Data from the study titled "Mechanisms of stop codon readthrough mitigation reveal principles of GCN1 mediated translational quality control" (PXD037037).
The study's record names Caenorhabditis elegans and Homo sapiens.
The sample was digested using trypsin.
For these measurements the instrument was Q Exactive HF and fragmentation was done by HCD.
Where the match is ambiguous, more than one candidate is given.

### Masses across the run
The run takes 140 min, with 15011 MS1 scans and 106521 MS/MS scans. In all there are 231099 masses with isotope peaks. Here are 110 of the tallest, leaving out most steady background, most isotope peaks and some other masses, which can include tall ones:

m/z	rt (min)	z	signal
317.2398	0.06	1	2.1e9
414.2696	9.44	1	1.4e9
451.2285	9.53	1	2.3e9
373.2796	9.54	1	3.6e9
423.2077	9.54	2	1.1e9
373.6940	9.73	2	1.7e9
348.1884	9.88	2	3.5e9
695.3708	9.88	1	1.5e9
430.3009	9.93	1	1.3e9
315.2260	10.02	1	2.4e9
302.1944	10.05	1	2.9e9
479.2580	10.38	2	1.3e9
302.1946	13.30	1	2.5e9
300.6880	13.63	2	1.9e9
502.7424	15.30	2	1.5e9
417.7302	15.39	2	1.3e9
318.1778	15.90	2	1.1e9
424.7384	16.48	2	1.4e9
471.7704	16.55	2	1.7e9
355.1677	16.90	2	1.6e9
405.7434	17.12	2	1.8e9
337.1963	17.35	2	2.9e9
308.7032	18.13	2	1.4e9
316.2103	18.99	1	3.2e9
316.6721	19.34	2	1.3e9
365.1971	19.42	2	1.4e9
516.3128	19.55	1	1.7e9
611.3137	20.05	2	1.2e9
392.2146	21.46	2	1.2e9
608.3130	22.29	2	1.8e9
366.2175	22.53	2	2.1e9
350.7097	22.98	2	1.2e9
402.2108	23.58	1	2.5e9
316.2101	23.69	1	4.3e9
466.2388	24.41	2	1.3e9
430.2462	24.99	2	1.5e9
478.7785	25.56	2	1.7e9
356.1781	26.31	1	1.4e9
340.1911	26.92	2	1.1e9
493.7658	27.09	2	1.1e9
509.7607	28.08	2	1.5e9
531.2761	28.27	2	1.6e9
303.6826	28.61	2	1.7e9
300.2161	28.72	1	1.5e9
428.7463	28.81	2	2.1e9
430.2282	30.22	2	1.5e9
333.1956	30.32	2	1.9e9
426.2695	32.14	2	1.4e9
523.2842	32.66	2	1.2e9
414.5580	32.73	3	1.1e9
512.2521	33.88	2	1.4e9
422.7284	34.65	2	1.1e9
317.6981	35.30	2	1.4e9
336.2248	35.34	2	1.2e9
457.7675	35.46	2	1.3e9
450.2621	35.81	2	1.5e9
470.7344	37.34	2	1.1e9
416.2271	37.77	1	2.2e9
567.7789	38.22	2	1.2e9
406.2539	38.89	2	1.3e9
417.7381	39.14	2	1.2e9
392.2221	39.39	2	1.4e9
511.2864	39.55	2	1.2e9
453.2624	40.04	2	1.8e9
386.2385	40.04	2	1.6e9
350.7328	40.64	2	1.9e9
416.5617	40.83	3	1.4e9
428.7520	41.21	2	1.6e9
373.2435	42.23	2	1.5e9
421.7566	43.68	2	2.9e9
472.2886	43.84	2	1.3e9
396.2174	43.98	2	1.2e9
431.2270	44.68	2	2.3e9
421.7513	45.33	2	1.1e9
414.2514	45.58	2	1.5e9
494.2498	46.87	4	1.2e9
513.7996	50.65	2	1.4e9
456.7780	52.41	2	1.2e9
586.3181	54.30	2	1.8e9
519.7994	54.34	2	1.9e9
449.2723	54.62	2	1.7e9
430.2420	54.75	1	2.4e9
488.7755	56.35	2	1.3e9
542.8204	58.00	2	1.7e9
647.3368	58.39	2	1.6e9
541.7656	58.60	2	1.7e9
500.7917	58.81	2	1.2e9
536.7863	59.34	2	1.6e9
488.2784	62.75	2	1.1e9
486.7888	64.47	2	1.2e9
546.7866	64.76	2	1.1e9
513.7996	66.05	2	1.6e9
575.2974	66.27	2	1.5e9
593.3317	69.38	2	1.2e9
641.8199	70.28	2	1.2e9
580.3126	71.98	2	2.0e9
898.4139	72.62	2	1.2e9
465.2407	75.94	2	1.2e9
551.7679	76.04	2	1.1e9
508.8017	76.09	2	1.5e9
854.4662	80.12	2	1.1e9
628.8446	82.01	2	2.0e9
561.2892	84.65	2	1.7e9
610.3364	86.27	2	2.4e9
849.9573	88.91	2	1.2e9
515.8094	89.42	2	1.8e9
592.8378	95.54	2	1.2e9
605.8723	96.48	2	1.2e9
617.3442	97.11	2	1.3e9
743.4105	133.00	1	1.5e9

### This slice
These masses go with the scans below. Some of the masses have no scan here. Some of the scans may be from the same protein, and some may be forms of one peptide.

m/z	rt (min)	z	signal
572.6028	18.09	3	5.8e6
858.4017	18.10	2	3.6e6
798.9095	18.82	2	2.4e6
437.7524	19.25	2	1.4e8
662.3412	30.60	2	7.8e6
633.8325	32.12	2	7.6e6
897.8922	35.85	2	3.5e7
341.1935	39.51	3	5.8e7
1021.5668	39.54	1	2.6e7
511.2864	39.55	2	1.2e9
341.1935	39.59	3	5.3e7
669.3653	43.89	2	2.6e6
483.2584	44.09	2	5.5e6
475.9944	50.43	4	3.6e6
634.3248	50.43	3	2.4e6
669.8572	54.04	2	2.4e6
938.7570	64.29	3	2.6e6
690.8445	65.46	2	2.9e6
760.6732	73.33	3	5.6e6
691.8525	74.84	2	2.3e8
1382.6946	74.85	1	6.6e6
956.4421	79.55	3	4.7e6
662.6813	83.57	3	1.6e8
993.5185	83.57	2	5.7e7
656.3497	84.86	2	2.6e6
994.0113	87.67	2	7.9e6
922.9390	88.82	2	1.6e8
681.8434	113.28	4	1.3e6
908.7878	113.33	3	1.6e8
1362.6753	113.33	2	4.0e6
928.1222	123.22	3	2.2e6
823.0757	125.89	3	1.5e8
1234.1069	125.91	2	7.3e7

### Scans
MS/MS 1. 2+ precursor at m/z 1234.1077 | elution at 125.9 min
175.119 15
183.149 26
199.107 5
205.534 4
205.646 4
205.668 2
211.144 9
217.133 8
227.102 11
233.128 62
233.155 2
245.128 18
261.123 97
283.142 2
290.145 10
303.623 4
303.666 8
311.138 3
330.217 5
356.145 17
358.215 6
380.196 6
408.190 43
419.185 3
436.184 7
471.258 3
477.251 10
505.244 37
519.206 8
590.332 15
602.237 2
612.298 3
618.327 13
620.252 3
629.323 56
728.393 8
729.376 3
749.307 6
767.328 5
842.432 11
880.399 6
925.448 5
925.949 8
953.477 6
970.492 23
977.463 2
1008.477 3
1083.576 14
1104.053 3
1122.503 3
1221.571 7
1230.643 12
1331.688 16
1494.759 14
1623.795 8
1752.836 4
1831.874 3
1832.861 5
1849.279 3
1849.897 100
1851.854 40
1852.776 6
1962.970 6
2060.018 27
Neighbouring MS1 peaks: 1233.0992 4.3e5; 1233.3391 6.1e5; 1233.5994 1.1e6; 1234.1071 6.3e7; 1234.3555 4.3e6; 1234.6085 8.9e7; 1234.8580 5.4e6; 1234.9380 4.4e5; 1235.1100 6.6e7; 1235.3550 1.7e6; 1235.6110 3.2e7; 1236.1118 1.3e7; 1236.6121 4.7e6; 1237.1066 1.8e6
Proposed peptide: PYFPIPEEYTFIQNVPLEDR
How sure: secure, 99%
Interpreted peaks:
175.119  y1
183.149  int(PI-CO)
199.107  int(PE-CO)
211.144  int(PI)
217.133  int(FP-CO)
227.102  int(PE)
233.128  a2
245.128  int(FP)
261.123  b2
283.142  int(YF-CO)
290.145  y2
311.138  int(YF)
356.145  int(PEE)
380.196  a3
408.190  b3
419.185  y3
477.251  a4
505.244  b4
519.206  int(PEEY)
590.332  a5
612.298  y5-NH3
618.327  b5
620.252  int(PEEYT)
629.323  y5
728.393  y6
767.328  int(PEEYTF)
842.432  y7
925.448  y15++
925.949  y15++ isotope
970.492  y8
1083.576  y9
1104.053  y18++
1230.643  y10
1331.688  y11
1494.759  y12
1623.795  y13
1752.836  y14
1831.874  y15-H2O
1832.861  y15-NH3
1849.897  y15
1962.970  y16
2060.018  y17

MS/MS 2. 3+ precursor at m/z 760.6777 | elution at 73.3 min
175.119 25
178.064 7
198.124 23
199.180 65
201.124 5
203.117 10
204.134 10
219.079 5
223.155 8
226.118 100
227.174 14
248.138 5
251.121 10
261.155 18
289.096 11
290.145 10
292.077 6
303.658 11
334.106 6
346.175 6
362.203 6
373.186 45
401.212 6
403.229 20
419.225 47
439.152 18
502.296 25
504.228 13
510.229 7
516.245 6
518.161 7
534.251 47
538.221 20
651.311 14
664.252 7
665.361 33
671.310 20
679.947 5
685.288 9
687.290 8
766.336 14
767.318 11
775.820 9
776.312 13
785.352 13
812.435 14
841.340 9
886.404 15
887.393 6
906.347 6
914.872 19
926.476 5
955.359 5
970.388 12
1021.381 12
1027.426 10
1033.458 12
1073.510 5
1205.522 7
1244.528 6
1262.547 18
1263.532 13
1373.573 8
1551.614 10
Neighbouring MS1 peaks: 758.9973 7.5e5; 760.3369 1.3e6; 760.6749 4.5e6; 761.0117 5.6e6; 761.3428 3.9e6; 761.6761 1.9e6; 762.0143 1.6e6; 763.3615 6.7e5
Proposed peptide: IIPQFMC[Carbamidomethyl]QGGDFTNHN[Deamidated]GTGGK
How sure: secure, 99%
Interpreted peaks:
198.124  int(PQ-CO)
199.180  a2
204.134  y2
226.118  int(PQ)
227.174  b2
261.155  y3
289.096  int(C[Carbamidomethyl]Q)
292.077  int(MC[Carbamidomethyl])
362.203  y4
373.186  int(PQF)
401.212  y5-H2O
419.225  y5
504.228  int(PQFM)
516.245  y6-H2O
534.251  y6
671.310  y7
685.288  y19+++
687.290  y14-NH3++
775.820  y15++
785.352  y8
841.340  y16++
886.404  y9
914.872  y17++
970.388  y18-NH3++
1027.426  y19++
1033.458  y10
1205.522  y12
1244.528  y13-H2O
1262.547  y13
1373.573  y14-NH3

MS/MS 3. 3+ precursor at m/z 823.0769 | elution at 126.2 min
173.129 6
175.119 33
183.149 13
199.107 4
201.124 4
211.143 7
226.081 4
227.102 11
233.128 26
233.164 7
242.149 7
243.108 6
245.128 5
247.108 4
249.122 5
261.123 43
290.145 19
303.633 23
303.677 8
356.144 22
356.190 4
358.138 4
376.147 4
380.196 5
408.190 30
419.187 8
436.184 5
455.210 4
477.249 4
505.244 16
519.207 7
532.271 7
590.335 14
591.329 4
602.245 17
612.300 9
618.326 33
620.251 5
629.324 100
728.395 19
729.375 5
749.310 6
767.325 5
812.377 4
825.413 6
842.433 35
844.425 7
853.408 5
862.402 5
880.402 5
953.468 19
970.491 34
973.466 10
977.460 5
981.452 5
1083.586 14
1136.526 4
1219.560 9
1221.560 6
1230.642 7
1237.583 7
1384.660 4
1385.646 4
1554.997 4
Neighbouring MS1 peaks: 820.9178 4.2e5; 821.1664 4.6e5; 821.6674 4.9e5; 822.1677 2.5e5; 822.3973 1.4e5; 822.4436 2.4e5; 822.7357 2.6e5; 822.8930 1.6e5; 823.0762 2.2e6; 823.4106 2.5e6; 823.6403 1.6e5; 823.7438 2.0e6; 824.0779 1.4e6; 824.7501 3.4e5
Same neutral mass as scan 1, in a different charge state and at about the same time. The peaks in common include that scan's y2, y3, y5, y6, y7, y8, y9 and y10.
Proposed peptide: PYFPIPEEYTFIQNVPLEDR
How sure: secure, 99%
Interpreted peaks:
175.119  y1
183.149  int(PI-CO)
199.107  int(PE-CO)
211.143  int(PI)
227.102  int(PE)
233.128  a2
242.149  int(IQ)
243.108  int(QN)
245.128  int(FP)
249.122  int(TF)
261.123  b2
290.145  y2
356.144  int(PEE)
356.190  y6-NH3++
380.196  a3
408.190  b3
419.187  y3
455.210  int(PLED)
477.249  a4
505.244  b4
519.207  int(PEEY)
532.271  y4
590.335  a5
612.300  y5-NH3
618.326  b5
620.251  int(PEEYT)
629.324  y5
728.395  y6
767.325  int(PEEYTF)
825.413  y7-NH3
842.433  y7
844.425  b7
953.468  y8-NH3
970.491  y8
973.466  b8
1083.586  y9
1136.526  b9
1219.560  b10-H2O
1230.642  y10
1237.583  b10

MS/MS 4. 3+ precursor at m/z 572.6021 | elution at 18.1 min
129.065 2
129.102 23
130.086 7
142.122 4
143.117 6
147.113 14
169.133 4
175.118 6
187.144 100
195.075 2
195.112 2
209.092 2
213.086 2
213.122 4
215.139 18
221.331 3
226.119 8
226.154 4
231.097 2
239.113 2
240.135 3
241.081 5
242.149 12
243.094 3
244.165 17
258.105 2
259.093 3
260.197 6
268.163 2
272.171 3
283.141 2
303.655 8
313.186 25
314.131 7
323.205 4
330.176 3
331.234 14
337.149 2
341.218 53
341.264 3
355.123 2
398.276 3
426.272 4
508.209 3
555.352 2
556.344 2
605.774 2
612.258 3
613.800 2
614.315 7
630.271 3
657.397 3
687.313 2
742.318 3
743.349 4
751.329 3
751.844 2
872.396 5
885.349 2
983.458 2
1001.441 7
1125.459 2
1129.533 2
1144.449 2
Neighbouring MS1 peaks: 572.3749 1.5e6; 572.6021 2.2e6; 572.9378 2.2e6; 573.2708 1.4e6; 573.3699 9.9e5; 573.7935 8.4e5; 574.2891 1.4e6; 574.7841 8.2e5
Proposed peptide: TLEENKEEEGSEPPK
How sure: secure, 99%
Interpreted peaks:
129.102  y1-H2O
130.086  y1-NH3
147.113  y1
187.144  a2
195.112  int(PP)
215.139  b2
226.154  y2-H2O
231.097  int(EE-CO)
241.081  int(EE-H2O)
244.165  y2
259.093  int(EE)
323.205  y3-H2O
341.218  y3
614.315  y6
743.349  y7
751.329  y13++
872.396  y8
1001.441  y9
1129.533  y10

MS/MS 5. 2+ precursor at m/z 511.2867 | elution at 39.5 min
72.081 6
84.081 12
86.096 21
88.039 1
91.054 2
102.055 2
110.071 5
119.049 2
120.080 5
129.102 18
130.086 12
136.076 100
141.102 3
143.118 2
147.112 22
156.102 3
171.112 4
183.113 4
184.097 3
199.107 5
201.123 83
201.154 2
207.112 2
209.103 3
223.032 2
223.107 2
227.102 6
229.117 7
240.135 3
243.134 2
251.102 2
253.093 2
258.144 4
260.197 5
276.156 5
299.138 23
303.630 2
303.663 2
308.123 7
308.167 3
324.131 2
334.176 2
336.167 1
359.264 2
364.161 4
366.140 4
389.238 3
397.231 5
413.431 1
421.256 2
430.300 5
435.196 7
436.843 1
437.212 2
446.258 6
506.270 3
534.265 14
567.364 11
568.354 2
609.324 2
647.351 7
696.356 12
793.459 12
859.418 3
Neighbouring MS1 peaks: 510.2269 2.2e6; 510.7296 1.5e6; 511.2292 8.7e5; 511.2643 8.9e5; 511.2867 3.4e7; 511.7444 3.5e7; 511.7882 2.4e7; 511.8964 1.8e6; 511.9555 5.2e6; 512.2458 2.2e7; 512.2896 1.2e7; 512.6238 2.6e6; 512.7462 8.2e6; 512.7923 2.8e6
Proposed peptide: DLPEHAVLK
How sure: secure, 99%
Interpreted peaks:
72.081  V immonium
84.081  K-NH3 immonium
86.096  L/I immonium
88.039  a1
102.055  E immonium
110.071  H immonium
129.102  y1-H2O
130.086  y1-NH3
147.112  y1
201.123  a2
229.117  b2
260.197  y2
359.264  y3
364.161  int(PEH)
397.231  y7++
421.256  int(HAVL)
430.300  y4
435.196  int(PEHA)
437.212  int(EHAV)
534.265  int(PEHAV)
567.364  y5
647.351  int(PEHAVL)
793.459  y7

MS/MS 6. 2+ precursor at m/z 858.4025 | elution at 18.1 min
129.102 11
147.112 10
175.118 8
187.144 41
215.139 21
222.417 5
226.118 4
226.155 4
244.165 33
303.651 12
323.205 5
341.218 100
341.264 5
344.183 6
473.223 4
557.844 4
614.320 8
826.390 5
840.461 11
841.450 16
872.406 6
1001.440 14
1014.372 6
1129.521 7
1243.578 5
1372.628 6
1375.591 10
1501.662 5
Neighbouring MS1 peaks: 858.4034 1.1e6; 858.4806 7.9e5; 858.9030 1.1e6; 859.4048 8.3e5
Same neutral mass as scan 4, in a different charge state and at about the same time. The peaks in common include scan 4's b2, y1, y2, y3, y6, y8 and y9.
Proposed peptide: TLEENKEEEGSEPPK
How sure: secure, 99%
Interpreted peaks:
129.102  y1-H2O
147.112  y1
187.144  a2
215.139  b2
226.155  y2-H2O
244.165  y2
323.205  y3-H2O
341.218  y3
344.183  b3
473.223  b4
614.320  y6
826.390  b7-H2O
872.406  y8
1001.440  y9
1243.578  y11
1372.628  y12
1375.591  b12
1501.662  y13

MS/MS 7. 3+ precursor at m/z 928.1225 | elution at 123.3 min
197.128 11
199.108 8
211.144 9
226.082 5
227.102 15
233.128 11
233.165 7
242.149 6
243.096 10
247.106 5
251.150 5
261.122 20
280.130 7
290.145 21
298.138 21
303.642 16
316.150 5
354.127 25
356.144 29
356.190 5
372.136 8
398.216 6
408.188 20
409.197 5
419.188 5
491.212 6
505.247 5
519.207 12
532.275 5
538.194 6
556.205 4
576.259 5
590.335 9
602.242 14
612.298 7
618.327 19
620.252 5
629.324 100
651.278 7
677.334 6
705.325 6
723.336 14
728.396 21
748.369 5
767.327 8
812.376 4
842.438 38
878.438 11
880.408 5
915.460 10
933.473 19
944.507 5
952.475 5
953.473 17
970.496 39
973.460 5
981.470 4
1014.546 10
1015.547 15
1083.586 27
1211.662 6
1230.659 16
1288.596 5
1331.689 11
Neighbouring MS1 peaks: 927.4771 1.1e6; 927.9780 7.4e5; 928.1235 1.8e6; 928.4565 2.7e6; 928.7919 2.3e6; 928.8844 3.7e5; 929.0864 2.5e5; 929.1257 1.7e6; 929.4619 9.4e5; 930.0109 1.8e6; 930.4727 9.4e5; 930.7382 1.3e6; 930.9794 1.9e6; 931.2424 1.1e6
Against scan 3, this peptide measures about 315.14 Da heavier. The peaks in common include that scan's y3, y4, y5, y6, y7, y8, y9 and y10. Shifted by that mass: that scan's b2 to 576.259 (b4 here), b3 to 723.336 (b5 here), b5 to 933.473 (b7 here), b8 to 1288.596 (b10 here).
Proposed peptide: EK[Carboxymethyl]PYFPIPEEYTFIQNVPLEDR
How sure: favoured, 75%
Interpreted peaks:
197.128  int(VP)
199.108  int(PE-CO)
211.144  int(PI)
227.102  int(PE)
233.128  int(PY-CO)
242.149  int(IQ)
261.122  int(PY)
290.145  y2
298.138  b2-H2O
316.150  b2
356.144  int(PEE)
356.190  y6-NH3++
419.188  y3
505.247  int(PYFP)
519.207  int(PEEY)
532.275  y4
576.259  b4
612.298  y5-NH3
618.327  int(PYFPI)
629.324  y5
705.325  b5-H2O
723.336  b5
728.396  y6
767.327  int(PEEYTF)
842.438  y7
915.460  b7-H2O
933.473  b7
952.475  y8-H2O
953.473  y8-NH3
970.496  y8
1083.586  y9
1230.659  y10
1288.596  b10
1331.689  y11

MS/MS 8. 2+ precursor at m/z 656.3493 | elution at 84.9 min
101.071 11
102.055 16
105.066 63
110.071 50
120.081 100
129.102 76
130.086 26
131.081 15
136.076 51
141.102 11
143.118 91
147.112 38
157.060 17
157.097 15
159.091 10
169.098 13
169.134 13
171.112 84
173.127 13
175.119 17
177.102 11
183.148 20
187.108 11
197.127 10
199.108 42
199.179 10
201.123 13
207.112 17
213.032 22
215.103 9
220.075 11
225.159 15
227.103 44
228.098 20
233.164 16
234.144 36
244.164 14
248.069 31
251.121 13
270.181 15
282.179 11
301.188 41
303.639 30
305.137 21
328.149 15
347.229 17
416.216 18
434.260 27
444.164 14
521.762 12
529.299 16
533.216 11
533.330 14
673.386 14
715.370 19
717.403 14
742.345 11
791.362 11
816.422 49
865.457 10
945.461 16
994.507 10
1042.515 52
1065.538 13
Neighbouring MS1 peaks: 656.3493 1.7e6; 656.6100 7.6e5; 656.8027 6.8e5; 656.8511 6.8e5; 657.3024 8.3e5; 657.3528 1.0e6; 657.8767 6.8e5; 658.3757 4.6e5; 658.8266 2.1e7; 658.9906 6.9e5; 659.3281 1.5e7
Proposed peptide: GIVPETWIDGPK
How sure: secure, 99%
Interpreted peaks:
102.055  E immonium
129.102  y1-H2O
130.086  y1-NH3
143.118  a2
147.112  y1
159.091  W immonium
171.112  b2
244.164  y2
270.181  b3
301.188  y3
328.149  int(PET)
416.216  y4
521.762  y9++
529.299  y5
715.370  y6
816.422  y7
945.461  y8
1042.515  y9

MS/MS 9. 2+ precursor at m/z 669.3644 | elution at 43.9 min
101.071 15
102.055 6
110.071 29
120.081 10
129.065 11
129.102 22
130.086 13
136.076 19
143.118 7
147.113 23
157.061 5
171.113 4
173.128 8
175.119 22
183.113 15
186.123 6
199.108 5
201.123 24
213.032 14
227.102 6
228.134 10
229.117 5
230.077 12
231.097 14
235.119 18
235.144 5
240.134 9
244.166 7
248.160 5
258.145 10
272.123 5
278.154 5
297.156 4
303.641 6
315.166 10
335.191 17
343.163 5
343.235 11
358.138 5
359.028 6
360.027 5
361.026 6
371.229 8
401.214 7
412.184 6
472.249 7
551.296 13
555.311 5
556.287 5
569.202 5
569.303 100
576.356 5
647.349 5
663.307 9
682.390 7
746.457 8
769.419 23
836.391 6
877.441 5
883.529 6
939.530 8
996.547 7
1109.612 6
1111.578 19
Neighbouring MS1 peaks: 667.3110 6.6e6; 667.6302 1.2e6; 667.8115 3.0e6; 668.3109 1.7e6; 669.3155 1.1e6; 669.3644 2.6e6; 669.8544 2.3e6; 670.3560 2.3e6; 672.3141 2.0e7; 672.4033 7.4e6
Compared with scan 5, the neutral mass is about 316.16 Da heavier. The peaks in common include that scan's b2 and y1. Shifted by that mass, divided by the ion's charge: that scan's y2 to 576.356 (y4 here), y4 to 746.457 (y6 here), y5 to 883.529 (y7 here), y7 to 1109.612 (y9 here), y7++ to 555.311 (y9++ here).
Proposed peptide: DLPEHAVLK[Carbamidomethyl]MK
How sure: favoured, 75%
Interpreted peaks:
102.055  E immonium
110.071  H immonium
129.102  y1-H2O
130.086  y1-NH3
147.113  y1
201.123  a2
229.117  b2
278.154  y2
555.311  y9++
576.356  y4
663.307  b6
746.457  y6
883.529  y7
1109.612  y9

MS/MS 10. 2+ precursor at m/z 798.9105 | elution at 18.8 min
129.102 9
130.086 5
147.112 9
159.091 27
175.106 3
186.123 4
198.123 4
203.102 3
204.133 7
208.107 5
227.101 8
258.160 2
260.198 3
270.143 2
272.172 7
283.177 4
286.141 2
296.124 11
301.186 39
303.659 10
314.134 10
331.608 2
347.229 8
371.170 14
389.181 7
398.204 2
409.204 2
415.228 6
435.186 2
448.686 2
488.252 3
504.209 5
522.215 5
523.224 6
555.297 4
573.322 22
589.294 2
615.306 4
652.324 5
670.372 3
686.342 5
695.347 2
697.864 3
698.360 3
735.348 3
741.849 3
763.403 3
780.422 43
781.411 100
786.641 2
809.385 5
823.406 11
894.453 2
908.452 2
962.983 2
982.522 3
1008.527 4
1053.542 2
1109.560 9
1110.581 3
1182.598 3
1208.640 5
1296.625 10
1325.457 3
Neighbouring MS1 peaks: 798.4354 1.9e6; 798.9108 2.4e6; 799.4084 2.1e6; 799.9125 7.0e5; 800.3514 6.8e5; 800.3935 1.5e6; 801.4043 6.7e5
Proposed peptide: TTWVTK[Carbamidomethyl]HAAENPGK
How sure: favoured, 75%
Interpreted peaks:
129.102  y1-H2O
130.086  y1-NH3
147.112  y1
159.091  W immonium
175.106  a2
186.123  y2-H2O
203.102  b2
204.133  y2
283.177  y3-H2O
301.186  y3
371.170  b3-H2O
389.181  b3
398.204  y4-NH3
415.228  y4
488.252  b4
555.297  y10++
589.294  b5
615.306  y6
686.342  y7
697.864  y12++
698.360  y12++ isotope
823.406  y8
894.453  b7-NH3
982.522  b8
1008.527  y9
1053.542  b9
1109.560  y10
1182.598  b10
1208.640  y11
1296.625  b11

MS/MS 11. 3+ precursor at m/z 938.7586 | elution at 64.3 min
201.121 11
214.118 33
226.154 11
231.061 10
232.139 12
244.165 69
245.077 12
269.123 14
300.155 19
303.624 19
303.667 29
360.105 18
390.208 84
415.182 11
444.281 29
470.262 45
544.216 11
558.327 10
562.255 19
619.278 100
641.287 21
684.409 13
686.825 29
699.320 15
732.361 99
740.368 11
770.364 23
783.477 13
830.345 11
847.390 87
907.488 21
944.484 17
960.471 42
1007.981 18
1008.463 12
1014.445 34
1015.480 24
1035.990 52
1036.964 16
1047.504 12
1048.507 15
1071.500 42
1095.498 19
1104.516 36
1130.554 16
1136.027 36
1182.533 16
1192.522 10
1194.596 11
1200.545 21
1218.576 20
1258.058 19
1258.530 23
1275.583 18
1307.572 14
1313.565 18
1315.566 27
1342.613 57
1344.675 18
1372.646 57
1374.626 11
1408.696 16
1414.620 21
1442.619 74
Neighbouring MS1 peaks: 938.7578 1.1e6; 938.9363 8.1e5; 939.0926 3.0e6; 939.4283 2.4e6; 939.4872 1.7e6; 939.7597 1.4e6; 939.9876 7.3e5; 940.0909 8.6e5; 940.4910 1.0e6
Proposed peptide: ALDDEEAGGRPAMEPGNGSLDLGGDSAGR
How sure: secure, 99%
Interpreted peaks:
201.121  int(SL)
231.061  int(DD)
232.139  y2
245.077  int(DE)
269.123  int(PGN)
300.155  b3
360.105  int(DDE)
390.208  y4
415.182  b4
544.216  b5
562.255  y6
619.278  y7
686.825  y15++
732.361  y8
847.390  y9
960.471  y10
1014.445  b10
1035.990  y22++
1047.504  y11
1048.507  y11 isotope
1071.500  y23++
1104.516  y12
1136.027  y24++
1182.533  b12
1200.545  y25++
1218.576  y13
1258.058  y26++
1275.583  y14
1313.565  b13
1315.566  y27++
1372.646  y15
1414.620  a14
1442.619  b14

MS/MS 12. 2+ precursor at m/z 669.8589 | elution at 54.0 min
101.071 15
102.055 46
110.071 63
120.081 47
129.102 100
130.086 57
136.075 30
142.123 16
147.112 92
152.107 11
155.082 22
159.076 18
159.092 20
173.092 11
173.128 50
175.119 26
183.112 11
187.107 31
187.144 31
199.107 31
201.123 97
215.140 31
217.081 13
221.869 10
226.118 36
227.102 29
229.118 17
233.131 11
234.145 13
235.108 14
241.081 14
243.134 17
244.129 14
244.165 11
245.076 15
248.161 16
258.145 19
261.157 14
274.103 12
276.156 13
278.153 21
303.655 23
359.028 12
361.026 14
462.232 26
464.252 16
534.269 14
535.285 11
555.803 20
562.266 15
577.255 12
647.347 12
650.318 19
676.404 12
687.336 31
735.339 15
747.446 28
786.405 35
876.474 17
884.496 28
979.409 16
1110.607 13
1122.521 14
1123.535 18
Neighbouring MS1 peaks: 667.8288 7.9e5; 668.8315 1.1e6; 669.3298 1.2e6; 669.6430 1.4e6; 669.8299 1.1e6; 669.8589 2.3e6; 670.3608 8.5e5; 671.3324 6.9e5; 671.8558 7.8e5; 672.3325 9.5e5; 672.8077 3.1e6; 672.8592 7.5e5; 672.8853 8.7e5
Against scan 5, the neutral mass is about 317.14 Da heavier. Shared peaks include scan 5's b2 and y1. Moved by the same mass, divided by the ion's charge: scan 5's y3 to 676.404 (y5 here), y4 to 747.446 (y6 here), y5 to 884.496 (y7 here), y7++ to 555.803 (y9++ here).
Proposed peptide: DLPEHAVLK[Carboxymethyl]MK
How sure: favoured, 75%
Interpreted peaks:
102.055  E immonium
110.071  H immonium
129.102  y1-H2O
130.086  y1-NH3
147.112  y1
201.123  a2
229.118  b2
278.153  y2
464.252  y3
534.269  int(PEHAV)
555.803  y9++
647.347  int(PEHAVL)
676.404  y5
747.446  y6
884.496  y7

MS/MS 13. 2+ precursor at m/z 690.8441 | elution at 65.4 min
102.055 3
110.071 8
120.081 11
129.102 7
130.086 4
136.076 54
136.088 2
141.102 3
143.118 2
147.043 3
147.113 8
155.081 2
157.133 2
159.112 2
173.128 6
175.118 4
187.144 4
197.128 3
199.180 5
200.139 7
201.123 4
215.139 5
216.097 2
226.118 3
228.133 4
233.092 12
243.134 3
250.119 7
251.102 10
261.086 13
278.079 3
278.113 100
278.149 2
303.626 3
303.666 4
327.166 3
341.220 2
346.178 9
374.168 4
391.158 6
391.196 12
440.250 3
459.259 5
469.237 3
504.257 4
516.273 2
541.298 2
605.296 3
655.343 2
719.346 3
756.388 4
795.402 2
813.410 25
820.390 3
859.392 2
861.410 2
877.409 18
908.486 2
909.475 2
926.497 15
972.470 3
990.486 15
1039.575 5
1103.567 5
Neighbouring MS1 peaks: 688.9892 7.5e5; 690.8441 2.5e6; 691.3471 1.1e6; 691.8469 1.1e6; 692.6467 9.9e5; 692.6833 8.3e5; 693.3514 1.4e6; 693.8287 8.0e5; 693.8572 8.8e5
Proposed peptide: YNILGTNTIM[Oxidation]D[Dehydrated]K
How sure: probable, 90%
Interpreted peaks:
129.102  y1-H2O
130.086  y1-NH3
136.076  Y immonium
147.113  y1
187.144  int(TI-CO)
197.128  int(TI-H2O)
200.139  int(NI-CO)
215.139  int(TI)
216.097  int(TN)
226.118  y2-H2O
228.133  int(NI)
250.119  a2
261.086  b2-NH3
278.113  b2
327.166  y3-CH4SO
341.220  int(NIL)
374.168  b3-NH3
391.158  y3
391.196  b3
440.250  y4-CH4SO
504.257  y4
541.298  y5-CH4SO
605.296  y5
655.343  y6-CH4SO
719.346  y6
756.388  y7-CH4SO
813.410  y8-CH4SO
820.390  y7
859.392  y8-H2O
877.409  y8
926.497  y9-CH4SO
972.470  y9-H2O
990.486  y9
1039.575  y10-CH4SO
1103.567  y10

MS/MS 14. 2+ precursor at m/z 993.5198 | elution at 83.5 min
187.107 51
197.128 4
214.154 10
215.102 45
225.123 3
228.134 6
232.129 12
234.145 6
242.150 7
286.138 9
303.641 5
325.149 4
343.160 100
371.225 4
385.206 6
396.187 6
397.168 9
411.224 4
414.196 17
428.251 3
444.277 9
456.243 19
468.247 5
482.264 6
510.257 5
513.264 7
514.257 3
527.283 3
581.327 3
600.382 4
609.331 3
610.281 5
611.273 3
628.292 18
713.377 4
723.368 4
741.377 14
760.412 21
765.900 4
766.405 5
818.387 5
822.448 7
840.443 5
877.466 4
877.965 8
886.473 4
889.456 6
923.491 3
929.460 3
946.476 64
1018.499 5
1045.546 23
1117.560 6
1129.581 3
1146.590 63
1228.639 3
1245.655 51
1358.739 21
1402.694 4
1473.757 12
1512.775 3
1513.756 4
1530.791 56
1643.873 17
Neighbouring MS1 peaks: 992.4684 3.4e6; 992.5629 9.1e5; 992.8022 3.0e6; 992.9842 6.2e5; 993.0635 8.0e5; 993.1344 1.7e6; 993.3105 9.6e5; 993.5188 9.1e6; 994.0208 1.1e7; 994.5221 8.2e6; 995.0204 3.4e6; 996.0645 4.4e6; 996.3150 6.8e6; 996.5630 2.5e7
Proposed peptide: DVQIGDIVTVGEC[Carbamidomethyl]RPLSK
How sure: secure, 99%
Interpreted peaks:
187.107  a2
214.154  int(QI-CO)
215.102  b2
228.134  int(VQ)
234.145  y2
242.150  int(QI)
286.138  int(IGD)
325.149  b3-H2O
343.160  b3
385.206  int(GDIV)
414.196  int(QIGD)
428.251  a4
444.277  y4
456.243  b4
513.264  b5
600.382  y5
610.281  b6-H2O
628.292  b6
713.377  a7
723.368  b7-H2O
741.377  b7
760.412  y6
765.900  y14++
766.405  y14++ isotope
822.448  y15++
840.443  b8
877.466  y16-H2O++
877.965  y16-NH3++
886.473  y16++
889.456  y7
946.476  y8
1045.546  y9
1146.590  y10
1228.639  y11-NH3
1245.655  y11
1358.739  y12
1473.757  y13
1512.775  y14-H2O
1513.756  y14-NH3
1530.791  y14
1643.873  y15

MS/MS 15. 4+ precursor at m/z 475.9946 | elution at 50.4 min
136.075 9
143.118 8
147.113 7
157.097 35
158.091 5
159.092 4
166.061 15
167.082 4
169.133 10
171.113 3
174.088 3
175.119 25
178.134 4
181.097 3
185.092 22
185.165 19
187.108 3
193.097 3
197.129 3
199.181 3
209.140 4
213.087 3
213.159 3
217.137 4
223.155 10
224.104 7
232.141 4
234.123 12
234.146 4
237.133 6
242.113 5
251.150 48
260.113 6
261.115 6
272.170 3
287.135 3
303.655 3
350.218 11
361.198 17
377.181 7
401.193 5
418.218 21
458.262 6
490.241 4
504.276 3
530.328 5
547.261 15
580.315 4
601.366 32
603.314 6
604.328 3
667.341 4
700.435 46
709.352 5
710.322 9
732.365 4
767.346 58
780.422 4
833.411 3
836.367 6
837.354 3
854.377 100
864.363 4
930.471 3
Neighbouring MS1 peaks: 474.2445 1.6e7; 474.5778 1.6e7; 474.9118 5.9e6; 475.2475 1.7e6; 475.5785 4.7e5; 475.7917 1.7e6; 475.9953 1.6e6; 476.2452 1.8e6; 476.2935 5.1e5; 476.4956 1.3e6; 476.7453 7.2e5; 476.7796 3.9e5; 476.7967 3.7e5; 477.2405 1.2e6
Proposed peptide: LVDPM[Oxidation]DRKPTEIEWR
How sure: probable, 90%
Interpreted peaks:
158.091  y1-NH3
159.092  W immonium
175.119  y1
185.165  a2
213.159  b2
361.198  y2
490.241  y3
732.365  y5
833.411  y6
930.471  y7

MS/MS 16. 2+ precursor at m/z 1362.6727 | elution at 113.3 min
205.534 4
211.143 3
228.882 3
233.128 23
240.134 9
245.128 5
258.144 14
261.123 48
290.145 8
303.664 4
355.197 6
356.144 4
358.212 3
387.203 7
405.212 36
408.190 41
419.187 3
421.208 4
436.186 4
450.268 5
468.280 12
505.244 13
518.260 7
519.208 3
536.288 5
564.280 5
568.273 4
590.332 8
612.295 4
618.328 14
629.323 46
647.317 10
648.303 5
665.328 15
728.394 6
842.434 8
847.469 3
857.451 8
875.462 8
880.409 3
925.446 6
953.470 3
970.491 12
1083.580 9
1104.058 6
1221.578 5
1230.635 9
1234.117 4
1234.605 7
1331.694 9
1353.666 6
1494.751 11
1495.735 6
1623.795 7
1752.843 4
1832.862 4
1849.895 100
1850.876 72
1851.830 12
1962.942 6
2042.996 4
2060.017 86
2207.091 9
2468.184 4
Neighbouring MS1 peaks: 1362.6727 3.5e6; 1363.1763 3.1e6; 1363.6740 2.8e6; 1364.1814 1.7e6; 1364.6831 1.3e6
Relative to scan 3, the neutral mass is about 257.12 Da heavier. The peaks in common include scan 3's y2, y3, y5, y6, y7, y8, y9 and y10. Shifted by that mass: scan 3's b3 to 665.328 (b5 here), b5 to 875.462 (b7 here).
Proposed peptide: EKPYFPIPEEYTFIQNVPLEDR
How sure: secure, 99%
Interpreted peaks:
211.143  int(PI)
233.128  int(PY-CO)
240.134  b2-H2O
245.128  int(FP)
258.144  b2
261.123  int(PY)
290.145  y2
355.197  b3
356.144  int(PEE)
358.212  int(FPI)
408.190  int(PYF)
419.187  y3
505.244  int(PYFP)
518.260  b4
519.208  int(PEEY)
536.288  int(KPYF)
612.295  y5-NH3
618.328  int(PYFPI)
629.323  y5
647.317  b5-H2O
648.303  b5-NH3
665.328  b5
728.394  y6
842.434  y7
847.469  a7
857.451  b7-H2O
875.462  b7
925.446  y15++
953.470  y8-NH3
970.491  y8
1083.580  y9
1104.058  y18++
1230.635  y10
1234.117  y20++
1331.694  y11
1353.666  parent-H2O++
1494.751  y12
1623.795  y13
1752.843  y14
1832.862  y15-NH3
1849.895  y15
2042.996  y17-NH3
2060.017  y17
2207.091  y18

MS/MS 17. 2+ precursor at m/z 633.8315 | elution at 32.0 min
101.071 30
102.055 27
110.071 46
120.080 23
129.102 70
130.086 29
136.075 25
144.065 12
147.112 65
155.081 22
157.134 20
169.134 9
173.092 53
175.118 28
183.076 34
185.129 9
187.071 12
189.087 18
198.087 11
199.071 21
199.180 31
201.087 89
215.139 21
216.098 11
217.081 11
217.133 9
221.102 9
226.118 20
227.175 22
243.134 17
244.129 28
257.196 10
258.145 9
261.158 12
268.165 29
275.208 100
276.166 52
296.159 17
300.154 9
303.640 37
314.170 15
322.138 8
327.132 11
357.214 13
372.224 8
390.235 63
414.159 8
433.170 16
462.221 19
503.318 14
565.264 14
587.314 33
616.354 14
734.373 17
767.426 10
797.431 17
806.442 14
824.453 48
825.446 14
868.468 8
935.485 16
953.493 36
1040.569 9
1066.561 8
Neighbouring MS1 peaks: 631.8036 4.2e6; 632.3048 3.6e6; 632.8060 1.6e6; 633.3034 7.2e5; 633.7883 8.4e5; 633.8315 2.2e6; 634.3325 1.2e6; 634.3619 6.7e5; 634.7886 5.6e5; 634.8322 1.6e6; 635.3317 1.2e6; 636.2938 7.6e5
Proposed peptide: EAIEGTYIDKK
How sure: secure, 99%
Interpreted peaks:
102.055  a1
129.102  y1-H2O
130.086  y1-NH3
136.075  Y immonium
147.112  y1
157.134  int(AI-CO)
173.092  a2
183.076  b2-H2O
185.129  int(AI)
187.071  int(EG)
201.087  b2
215.139  int(IE-CO)
243.134  int(IE)
244.129  int(DK)
257.196  y2-H2O
275.208  y2
296.159  b3-H2O
300.154  int(IEG)
314.170  b3
322.138  int(GTY)
357.214  int(IDK)
372.224  y3-H2O
390.235  y3
503.318  y4
767.426  y6
806.442  y7-H2O
824.453  y7
935.485  y8-H2O
953.493  y8

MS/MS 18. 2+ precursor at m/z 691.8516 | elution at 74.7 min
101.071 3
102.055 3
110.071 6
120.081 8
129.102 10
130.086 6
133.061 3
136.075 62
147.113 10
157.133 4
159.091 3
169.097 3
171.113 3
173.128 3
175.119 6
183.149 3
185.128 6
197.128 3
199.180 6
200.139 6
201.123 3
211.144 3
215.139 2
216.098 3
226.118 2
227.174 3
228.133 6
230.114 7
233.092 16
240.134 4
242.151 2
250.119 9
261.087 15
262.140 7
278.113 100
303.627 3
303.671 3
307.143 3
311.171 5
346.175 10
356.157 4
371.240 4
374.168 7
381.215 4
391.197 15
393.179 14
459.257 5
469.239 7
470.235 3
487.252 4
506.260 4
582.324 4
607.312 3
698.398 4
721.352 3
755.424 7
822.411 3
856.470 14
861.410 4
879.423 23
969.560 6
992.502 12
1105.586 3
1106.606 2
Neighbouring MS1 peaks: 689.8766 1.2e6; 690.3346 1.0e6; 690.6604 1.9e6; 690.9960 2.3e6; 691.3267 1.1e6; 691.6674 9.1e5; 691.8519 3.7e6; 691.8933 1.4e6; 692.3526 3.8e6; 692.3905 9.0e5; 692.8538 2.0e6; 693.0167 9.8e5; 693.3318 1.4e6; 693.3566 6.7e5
Against scan 13, this peptide measures about 2.01 Da heavier. Recurring here: scan 13's b2, b3 and y1. Shifted by that mass: scan 13's y3 to 393.179, y4 to 506.260, y5 to 607.312, y6 to 721.352, y8 to 879.423.
Proposed peptide: YNILGTNTIMDK
How sure: secure, 99%
Interpreted peaks:
129.102  y1-H2O
130.086  y1-NH3
136.075  Y immonium
147.113  y1
171.113  int(LG)
197.128  int(TI-H2O)
199.180  int(IL-CO)
200.139  int(NI-CO)
215.139  int(TI)
216.098  int(TN)
227.174  int(IL)
228.133  int(NI)
250.119  a2
261.087  b2-NH3
262.140  y2
278.113  b2
374.168  b3-NH3
391.197  b3
393.179  y3
487.252  b4-NH3
506.260  y4
607.312  y5
721.352  y6
861.410  y8-H2O
879.423  y8
992.502  y9
1105.586  y10
Likely interfering peptide: LATQLTGPVMPVR/2 at m/z 691.89, with y1 175.119, b2 185.128, y3 371.240, y6 698.398, y7 755.424, y8 856.470, y9 969.560

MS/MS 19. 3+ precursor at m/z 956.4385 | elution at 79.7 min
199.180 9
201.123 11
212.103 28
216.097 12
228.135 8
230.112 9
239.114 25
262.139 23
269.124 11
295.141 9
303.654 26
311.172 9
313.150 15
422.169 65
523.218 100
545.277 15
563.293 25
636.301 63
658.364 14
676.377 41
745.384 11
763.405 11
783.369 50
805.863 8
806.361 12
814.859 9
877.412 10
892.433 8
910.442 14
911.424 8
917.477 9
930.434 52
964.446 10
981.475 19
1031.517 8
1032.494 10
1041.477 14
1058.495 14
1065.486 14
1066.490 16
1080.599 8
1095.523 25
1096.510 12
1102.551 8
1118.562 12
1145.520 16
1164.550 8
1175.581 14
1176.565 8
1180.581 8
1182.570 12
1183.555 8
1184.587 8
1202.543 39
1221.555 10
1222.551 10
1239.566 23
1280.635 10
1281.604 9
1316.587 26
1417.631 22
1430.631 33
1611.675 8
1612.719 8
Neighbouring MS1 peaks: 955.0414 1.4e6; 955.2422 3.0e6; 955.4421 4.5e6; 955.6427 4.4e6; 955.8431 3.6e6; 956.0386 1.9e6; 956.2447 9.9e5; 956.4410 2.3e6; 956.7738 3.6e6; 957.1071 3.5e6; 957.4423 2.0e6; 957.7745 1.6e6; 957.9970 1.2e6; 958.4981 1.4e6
Proposed peptide: HTGPGLLSM[Oxidation]ANSGPNTNGSQFFLTC[Carbamidomethyl]DK
How sure: secure, 99%
Interpreted peaks:
201.123  int(LS)
212.103  int(PN)
216.097  int(NT)
239.114  b2
262.139  y2
269.124  int(GPN)
295.141  int(FF)
313.150  int(PNT)
422.169  y3
523.218  y4
545.277  b6-H2O
563.293  b6
636.301  y5
658.364  b7-H2O
676.377  b7
763.405  b8
783.369  y6
805.863  y14-H2O++
806.361  y14-NH3++
814.859  y14++
892.433  b9-H2O
910.442  b9
917.477  b10-CH4SO
930.434  y7
981.475  b10
1031.517  b11-CH4SO
1041.477  y8-NH3
1058.495  y8
1095.523  b11
1118.562  b12-CH4SO
1145.520  y9
1164.550  b12-H2O
1175.581  b13-CH4SO
1182.570  b12
1202.543  y10
1221.555  b13-H2O
1222.551  b13-NH3
1239.566  b13
1316.587  y11
1417.631  y12

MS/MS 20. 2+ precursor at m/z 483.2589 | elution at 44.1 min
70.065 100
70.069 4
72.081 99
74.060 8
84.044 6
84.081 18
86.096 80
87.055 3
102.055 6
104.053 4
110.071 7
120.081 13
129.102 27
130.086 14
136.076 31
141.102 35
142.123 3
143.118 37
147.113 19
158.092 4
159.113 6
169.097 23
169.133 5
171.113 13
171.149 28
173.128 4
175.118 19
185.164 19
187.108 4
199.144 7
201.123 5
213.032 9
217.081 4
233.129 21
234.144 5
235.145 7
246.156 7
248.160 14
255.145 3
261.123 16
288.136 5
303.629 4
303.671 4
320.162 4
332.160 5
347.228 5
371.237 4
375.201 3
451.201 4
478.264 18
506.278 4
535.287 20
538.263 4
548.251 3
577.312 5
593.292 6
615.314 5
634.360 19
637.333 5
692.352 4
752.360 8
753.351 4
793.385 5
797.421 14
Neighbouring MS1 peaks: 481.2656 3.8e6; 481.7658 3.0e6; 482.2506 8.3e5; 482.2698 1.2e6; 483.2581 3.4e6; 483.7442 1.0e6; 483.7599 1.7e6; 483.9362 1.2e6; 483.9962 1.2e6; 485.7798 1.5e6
Proposed peptide: APYVGMVTK
How sure: secure, 99%
Interpreted peaks:
70.065  P immonium
72.081  V immonium
74.060  T immonium
84.081  K-NH3 immonium
104.053  M immonium
129.102  y1-H2O
130.086  y1-NH3
136.076  Y immonium
141.102  a2
147.113  y1
169.097  b2
173.128  int(VT-CO)
201.123  int(VT)
233.129  int(PY-CO)
248.160  y2
261.123  int(PY)
288.136  int(VGM)
320.162  int(YVG)
332.160  b3
347.228  y3
451.201  int(YVGM)
478.264  y4
535.287  y5
548.251  int(PYVGM)
634.360  y6
797.421  y7

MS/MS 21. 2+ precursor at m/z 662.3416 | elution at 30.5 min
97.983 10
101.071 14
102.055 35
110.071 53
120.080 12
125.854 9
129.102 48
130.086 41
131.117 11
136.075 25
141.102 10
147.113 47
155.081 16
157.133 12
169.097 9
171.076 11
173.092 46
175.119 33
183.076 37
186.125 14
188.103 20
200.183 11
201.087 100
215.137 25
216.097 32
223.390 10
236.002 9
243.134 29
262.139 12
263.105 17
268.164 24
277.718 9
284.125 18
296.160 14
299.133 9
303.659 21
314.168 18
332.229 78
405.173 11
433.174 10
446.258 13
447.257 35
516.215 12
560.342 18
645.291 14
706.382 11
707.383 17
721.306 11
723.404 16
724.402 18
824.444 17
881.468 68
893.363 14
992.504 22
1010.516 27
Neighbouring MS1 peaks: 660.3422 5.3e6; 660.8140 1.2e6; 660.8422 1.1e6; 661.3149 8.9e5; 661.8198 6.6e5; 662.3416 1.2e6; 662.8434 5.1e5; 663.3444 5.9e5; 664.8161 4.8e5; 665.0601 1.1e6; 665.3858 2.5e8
Compared with scan 17, this peptide measures about 57.02 Da heavier. Recurring here: that scan's b2, b3 and y1. Moved by the same mass: scan 17's y2 to 332.229, y3 to 447.257, y4 to 560.342, y6 to 824.444, y7 to 881.468.
Proposed peptide: EAIEGTYIDK[Carbamidomethyl]K
How sure: favoured, 75%
Interpreted peaks:
102.055  a1
129.102  y1-H2O
130.086  y1-NH3
136.075  Y immonium
147.113  y1
173.092  a2
183.076  b2-H2O
201.087  b2
215.137  int(IE-CO)
243.134  int(IE)
296.160  b3-H2O
314.168  b3
332.229  y2
447.257  y3
560.342  y4
706.382  y5-NH3
723.404  y5
824.444  y6
881.468  y7
992.504  y8-H2O
1010.516  y8

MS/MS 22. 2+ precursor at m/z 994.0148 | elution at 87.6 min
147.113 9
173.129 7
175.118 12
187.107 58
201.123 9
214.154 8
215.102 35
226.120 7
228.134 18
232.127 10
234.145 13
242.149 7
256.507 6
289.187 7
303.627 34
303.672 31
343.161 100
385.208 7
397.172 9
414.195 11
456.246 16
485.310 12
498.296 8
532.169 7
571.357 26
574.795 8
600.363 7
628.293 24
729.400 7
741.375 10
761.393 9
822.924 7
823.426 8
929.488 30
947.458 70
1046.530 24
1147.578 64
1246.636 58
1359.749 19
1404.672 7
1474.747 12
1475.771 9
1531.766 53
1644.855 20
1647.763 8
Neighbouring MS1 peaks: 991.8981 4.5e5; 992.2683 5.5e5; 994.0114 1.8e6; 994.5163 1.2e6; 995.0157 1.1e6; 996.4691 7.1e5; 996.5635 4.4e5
Compared with scan 14, this peptide measures about 0.99 Da heavier. Shared peaks include scan 14's b2, b3, b4, b6, b7 and y2. Shifted by that mass: scan 14's y6 to 761.393, y8 to 947.458, y9 to 1046.530, y10 to 1147.578, y11 to 1246.636.
Proposed peptide: DVQIGDIVTVGEC[Carbamidomethyl]R[Deamidated]PLSK
How sure: uncertain, 55%
Interpreted peaks:
147.113  y1
173.129  int(VT-CO)
187.107  a2
201.123  int(VT)
214.154  int(QI-CO)
215.102  b2
228.134  int(VQ)
234.145  y2
242.149  int(QI)
343.161  b3
385.208  int(GDIV)
414.195  int(QIGD)
456.246  b4
628.293  b6
741.375  b7
761.393  y6
822.924  y15++
823.426  b8-NH3
947.458  y8
1046.530  y9
1147.578  y10
1246.636  y11
1474.747  y13
1531.766  y14
1644.855  y15

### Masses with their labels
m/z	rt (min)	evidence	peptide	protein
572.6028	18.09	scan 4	TLEENKEEEGSEPPK	PPIE
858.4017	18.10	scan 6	TLEENKEEEGSEPPK	PPIE
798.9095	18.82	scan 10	TTWVTK[Carbamidomethyl]HAAENPGK (uncertain)	HNRNPU, if the peptide is right
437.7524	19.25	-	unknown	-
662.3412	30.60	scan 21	EAIEGTYIDK[Carbamidomethyl]K (uncertain)	RPS11, if the peptide is right
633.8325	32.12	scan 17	EAIEGTYIDKK	RPS11
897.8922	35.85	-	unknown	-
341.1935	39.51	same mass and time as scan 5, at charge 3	DLPEHAVLK	HNRNPU
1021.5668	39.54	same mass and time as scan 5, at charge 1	DLPEHAVLK	HNRNPU
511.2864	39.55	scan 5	DLPEHAVLK	HNRNPU
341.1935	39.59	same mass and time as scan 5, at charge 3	DLPEHAVLK	HNRNPU
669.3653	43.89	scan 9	DLPEHAVLK[Carbamidomethyl]MK (uncertain)	HNRNPU, if the peptide is right
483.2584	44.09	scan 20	APYVGMVTK	CNOT2
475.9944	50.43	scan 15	LVDPM[Oxidation]DRKPTEIEWR	MRPL24
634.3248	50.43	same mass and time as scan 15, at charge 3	LVDPM[Oxidation]DRKPTEIEWR	MRPL24
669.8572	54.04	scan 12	DLPEHAVLK[Carboxymethyl]MK (uncertain)	HNRNPU, if the peptide is right
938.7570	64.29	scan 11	ALDDEEAGGRPAMEPGNGSLDLGGDSAGR	HNRNPU
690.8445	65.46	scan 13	YNILGTNTIM[Oxidation]D[Dehydrated]K	HNRNPU
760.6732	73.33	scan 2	IIPQFMC[Carbamidomethyl]QGGDFTNHN[Deamidated]GTGGK	PPIE
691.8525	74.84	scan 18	YNILGTNTIMDK	HNRNPU
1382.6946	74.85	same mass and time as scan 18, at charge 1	YNILGTNTIMDK	HNRNPU
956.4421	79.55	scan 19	HTGPGLLSM[Oxidation]ANSGPNTNGSQFFLTC[Carbamidomethyl]DK	PPIE
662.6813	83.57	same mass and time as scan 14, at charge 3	DVQIGDIVTVGEC[Carbamidomethyl]RPLSK	RPS11
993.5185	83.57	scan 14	DVQIGDIVTVGEC[Carbamidomethyl]RPLSK	RPS11
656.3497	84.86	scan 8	GIVPETWIDGPK	MRPL24
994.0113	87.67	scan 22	DVQIGDIVTVGEC[Carbamidomethyl]R[Deamidated]PLSK (uncertain)	RPS11, if the peptide is right
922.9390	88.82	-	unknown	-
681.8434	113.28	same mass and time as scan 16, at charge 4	EKPYFPIPEEYTFIQNVPLEDR	HNRNPU
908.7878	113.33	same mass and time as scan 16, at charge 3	EKPYFPIPEEYTFIQNVPLEDR	HNRNPU
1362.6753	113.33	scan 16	EKPYFPIPEEYTFIQNVPLEDR	HNRNPU
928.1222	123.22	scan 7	EK[Carboxymethyl]PYFPIPEEYTFIQNVPLEDR (uncertain)	HNRNPU, if the peptide is right
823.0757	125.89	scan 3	PYFPIPEEYTFIQNVPLEDR	HNRNPU
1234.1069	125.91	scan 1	PYFPIPEEYTFIQNVPLEDR	HNRNPU

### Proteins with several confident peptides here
- Scans 1, 3, 5, 11, 13, 16 and 18: 5 peptides of Heterogeneous nuclear ribonucleoprotein U (HNRNPU, Q00839, Homo sapiens). These scans cover residues 41-69, 463-484, 525-536 and 627-635 of its 825 residues. Scans 7, 9, 10 and 12 may belong here too.
- Scans 2, 4, 6 and 19: 3 peptides of Peptidyl-prolyl cis-trans isomerase E (PPIE, Q9UNP9, Homo sapiens). These scans cover residues 109-123, 192-212 and 228-254 of its 301 residues.
- Scans 8 and 15: 2 peptides of Large ribosomal subunit protein uL24m (MRPL24, Q96A35, Homo sapiens). These scans cover residues 122-136 and 164-175 of its 216 residues.
- Scans 14 and 17: 2 peptides of Small ribosomal subunit protein uS17 (RPS11, P62280, Homo sapiens). These scans cover residues 49-59 and 119-136 of its 158 residues. Scans 21 and 22 may belong here too.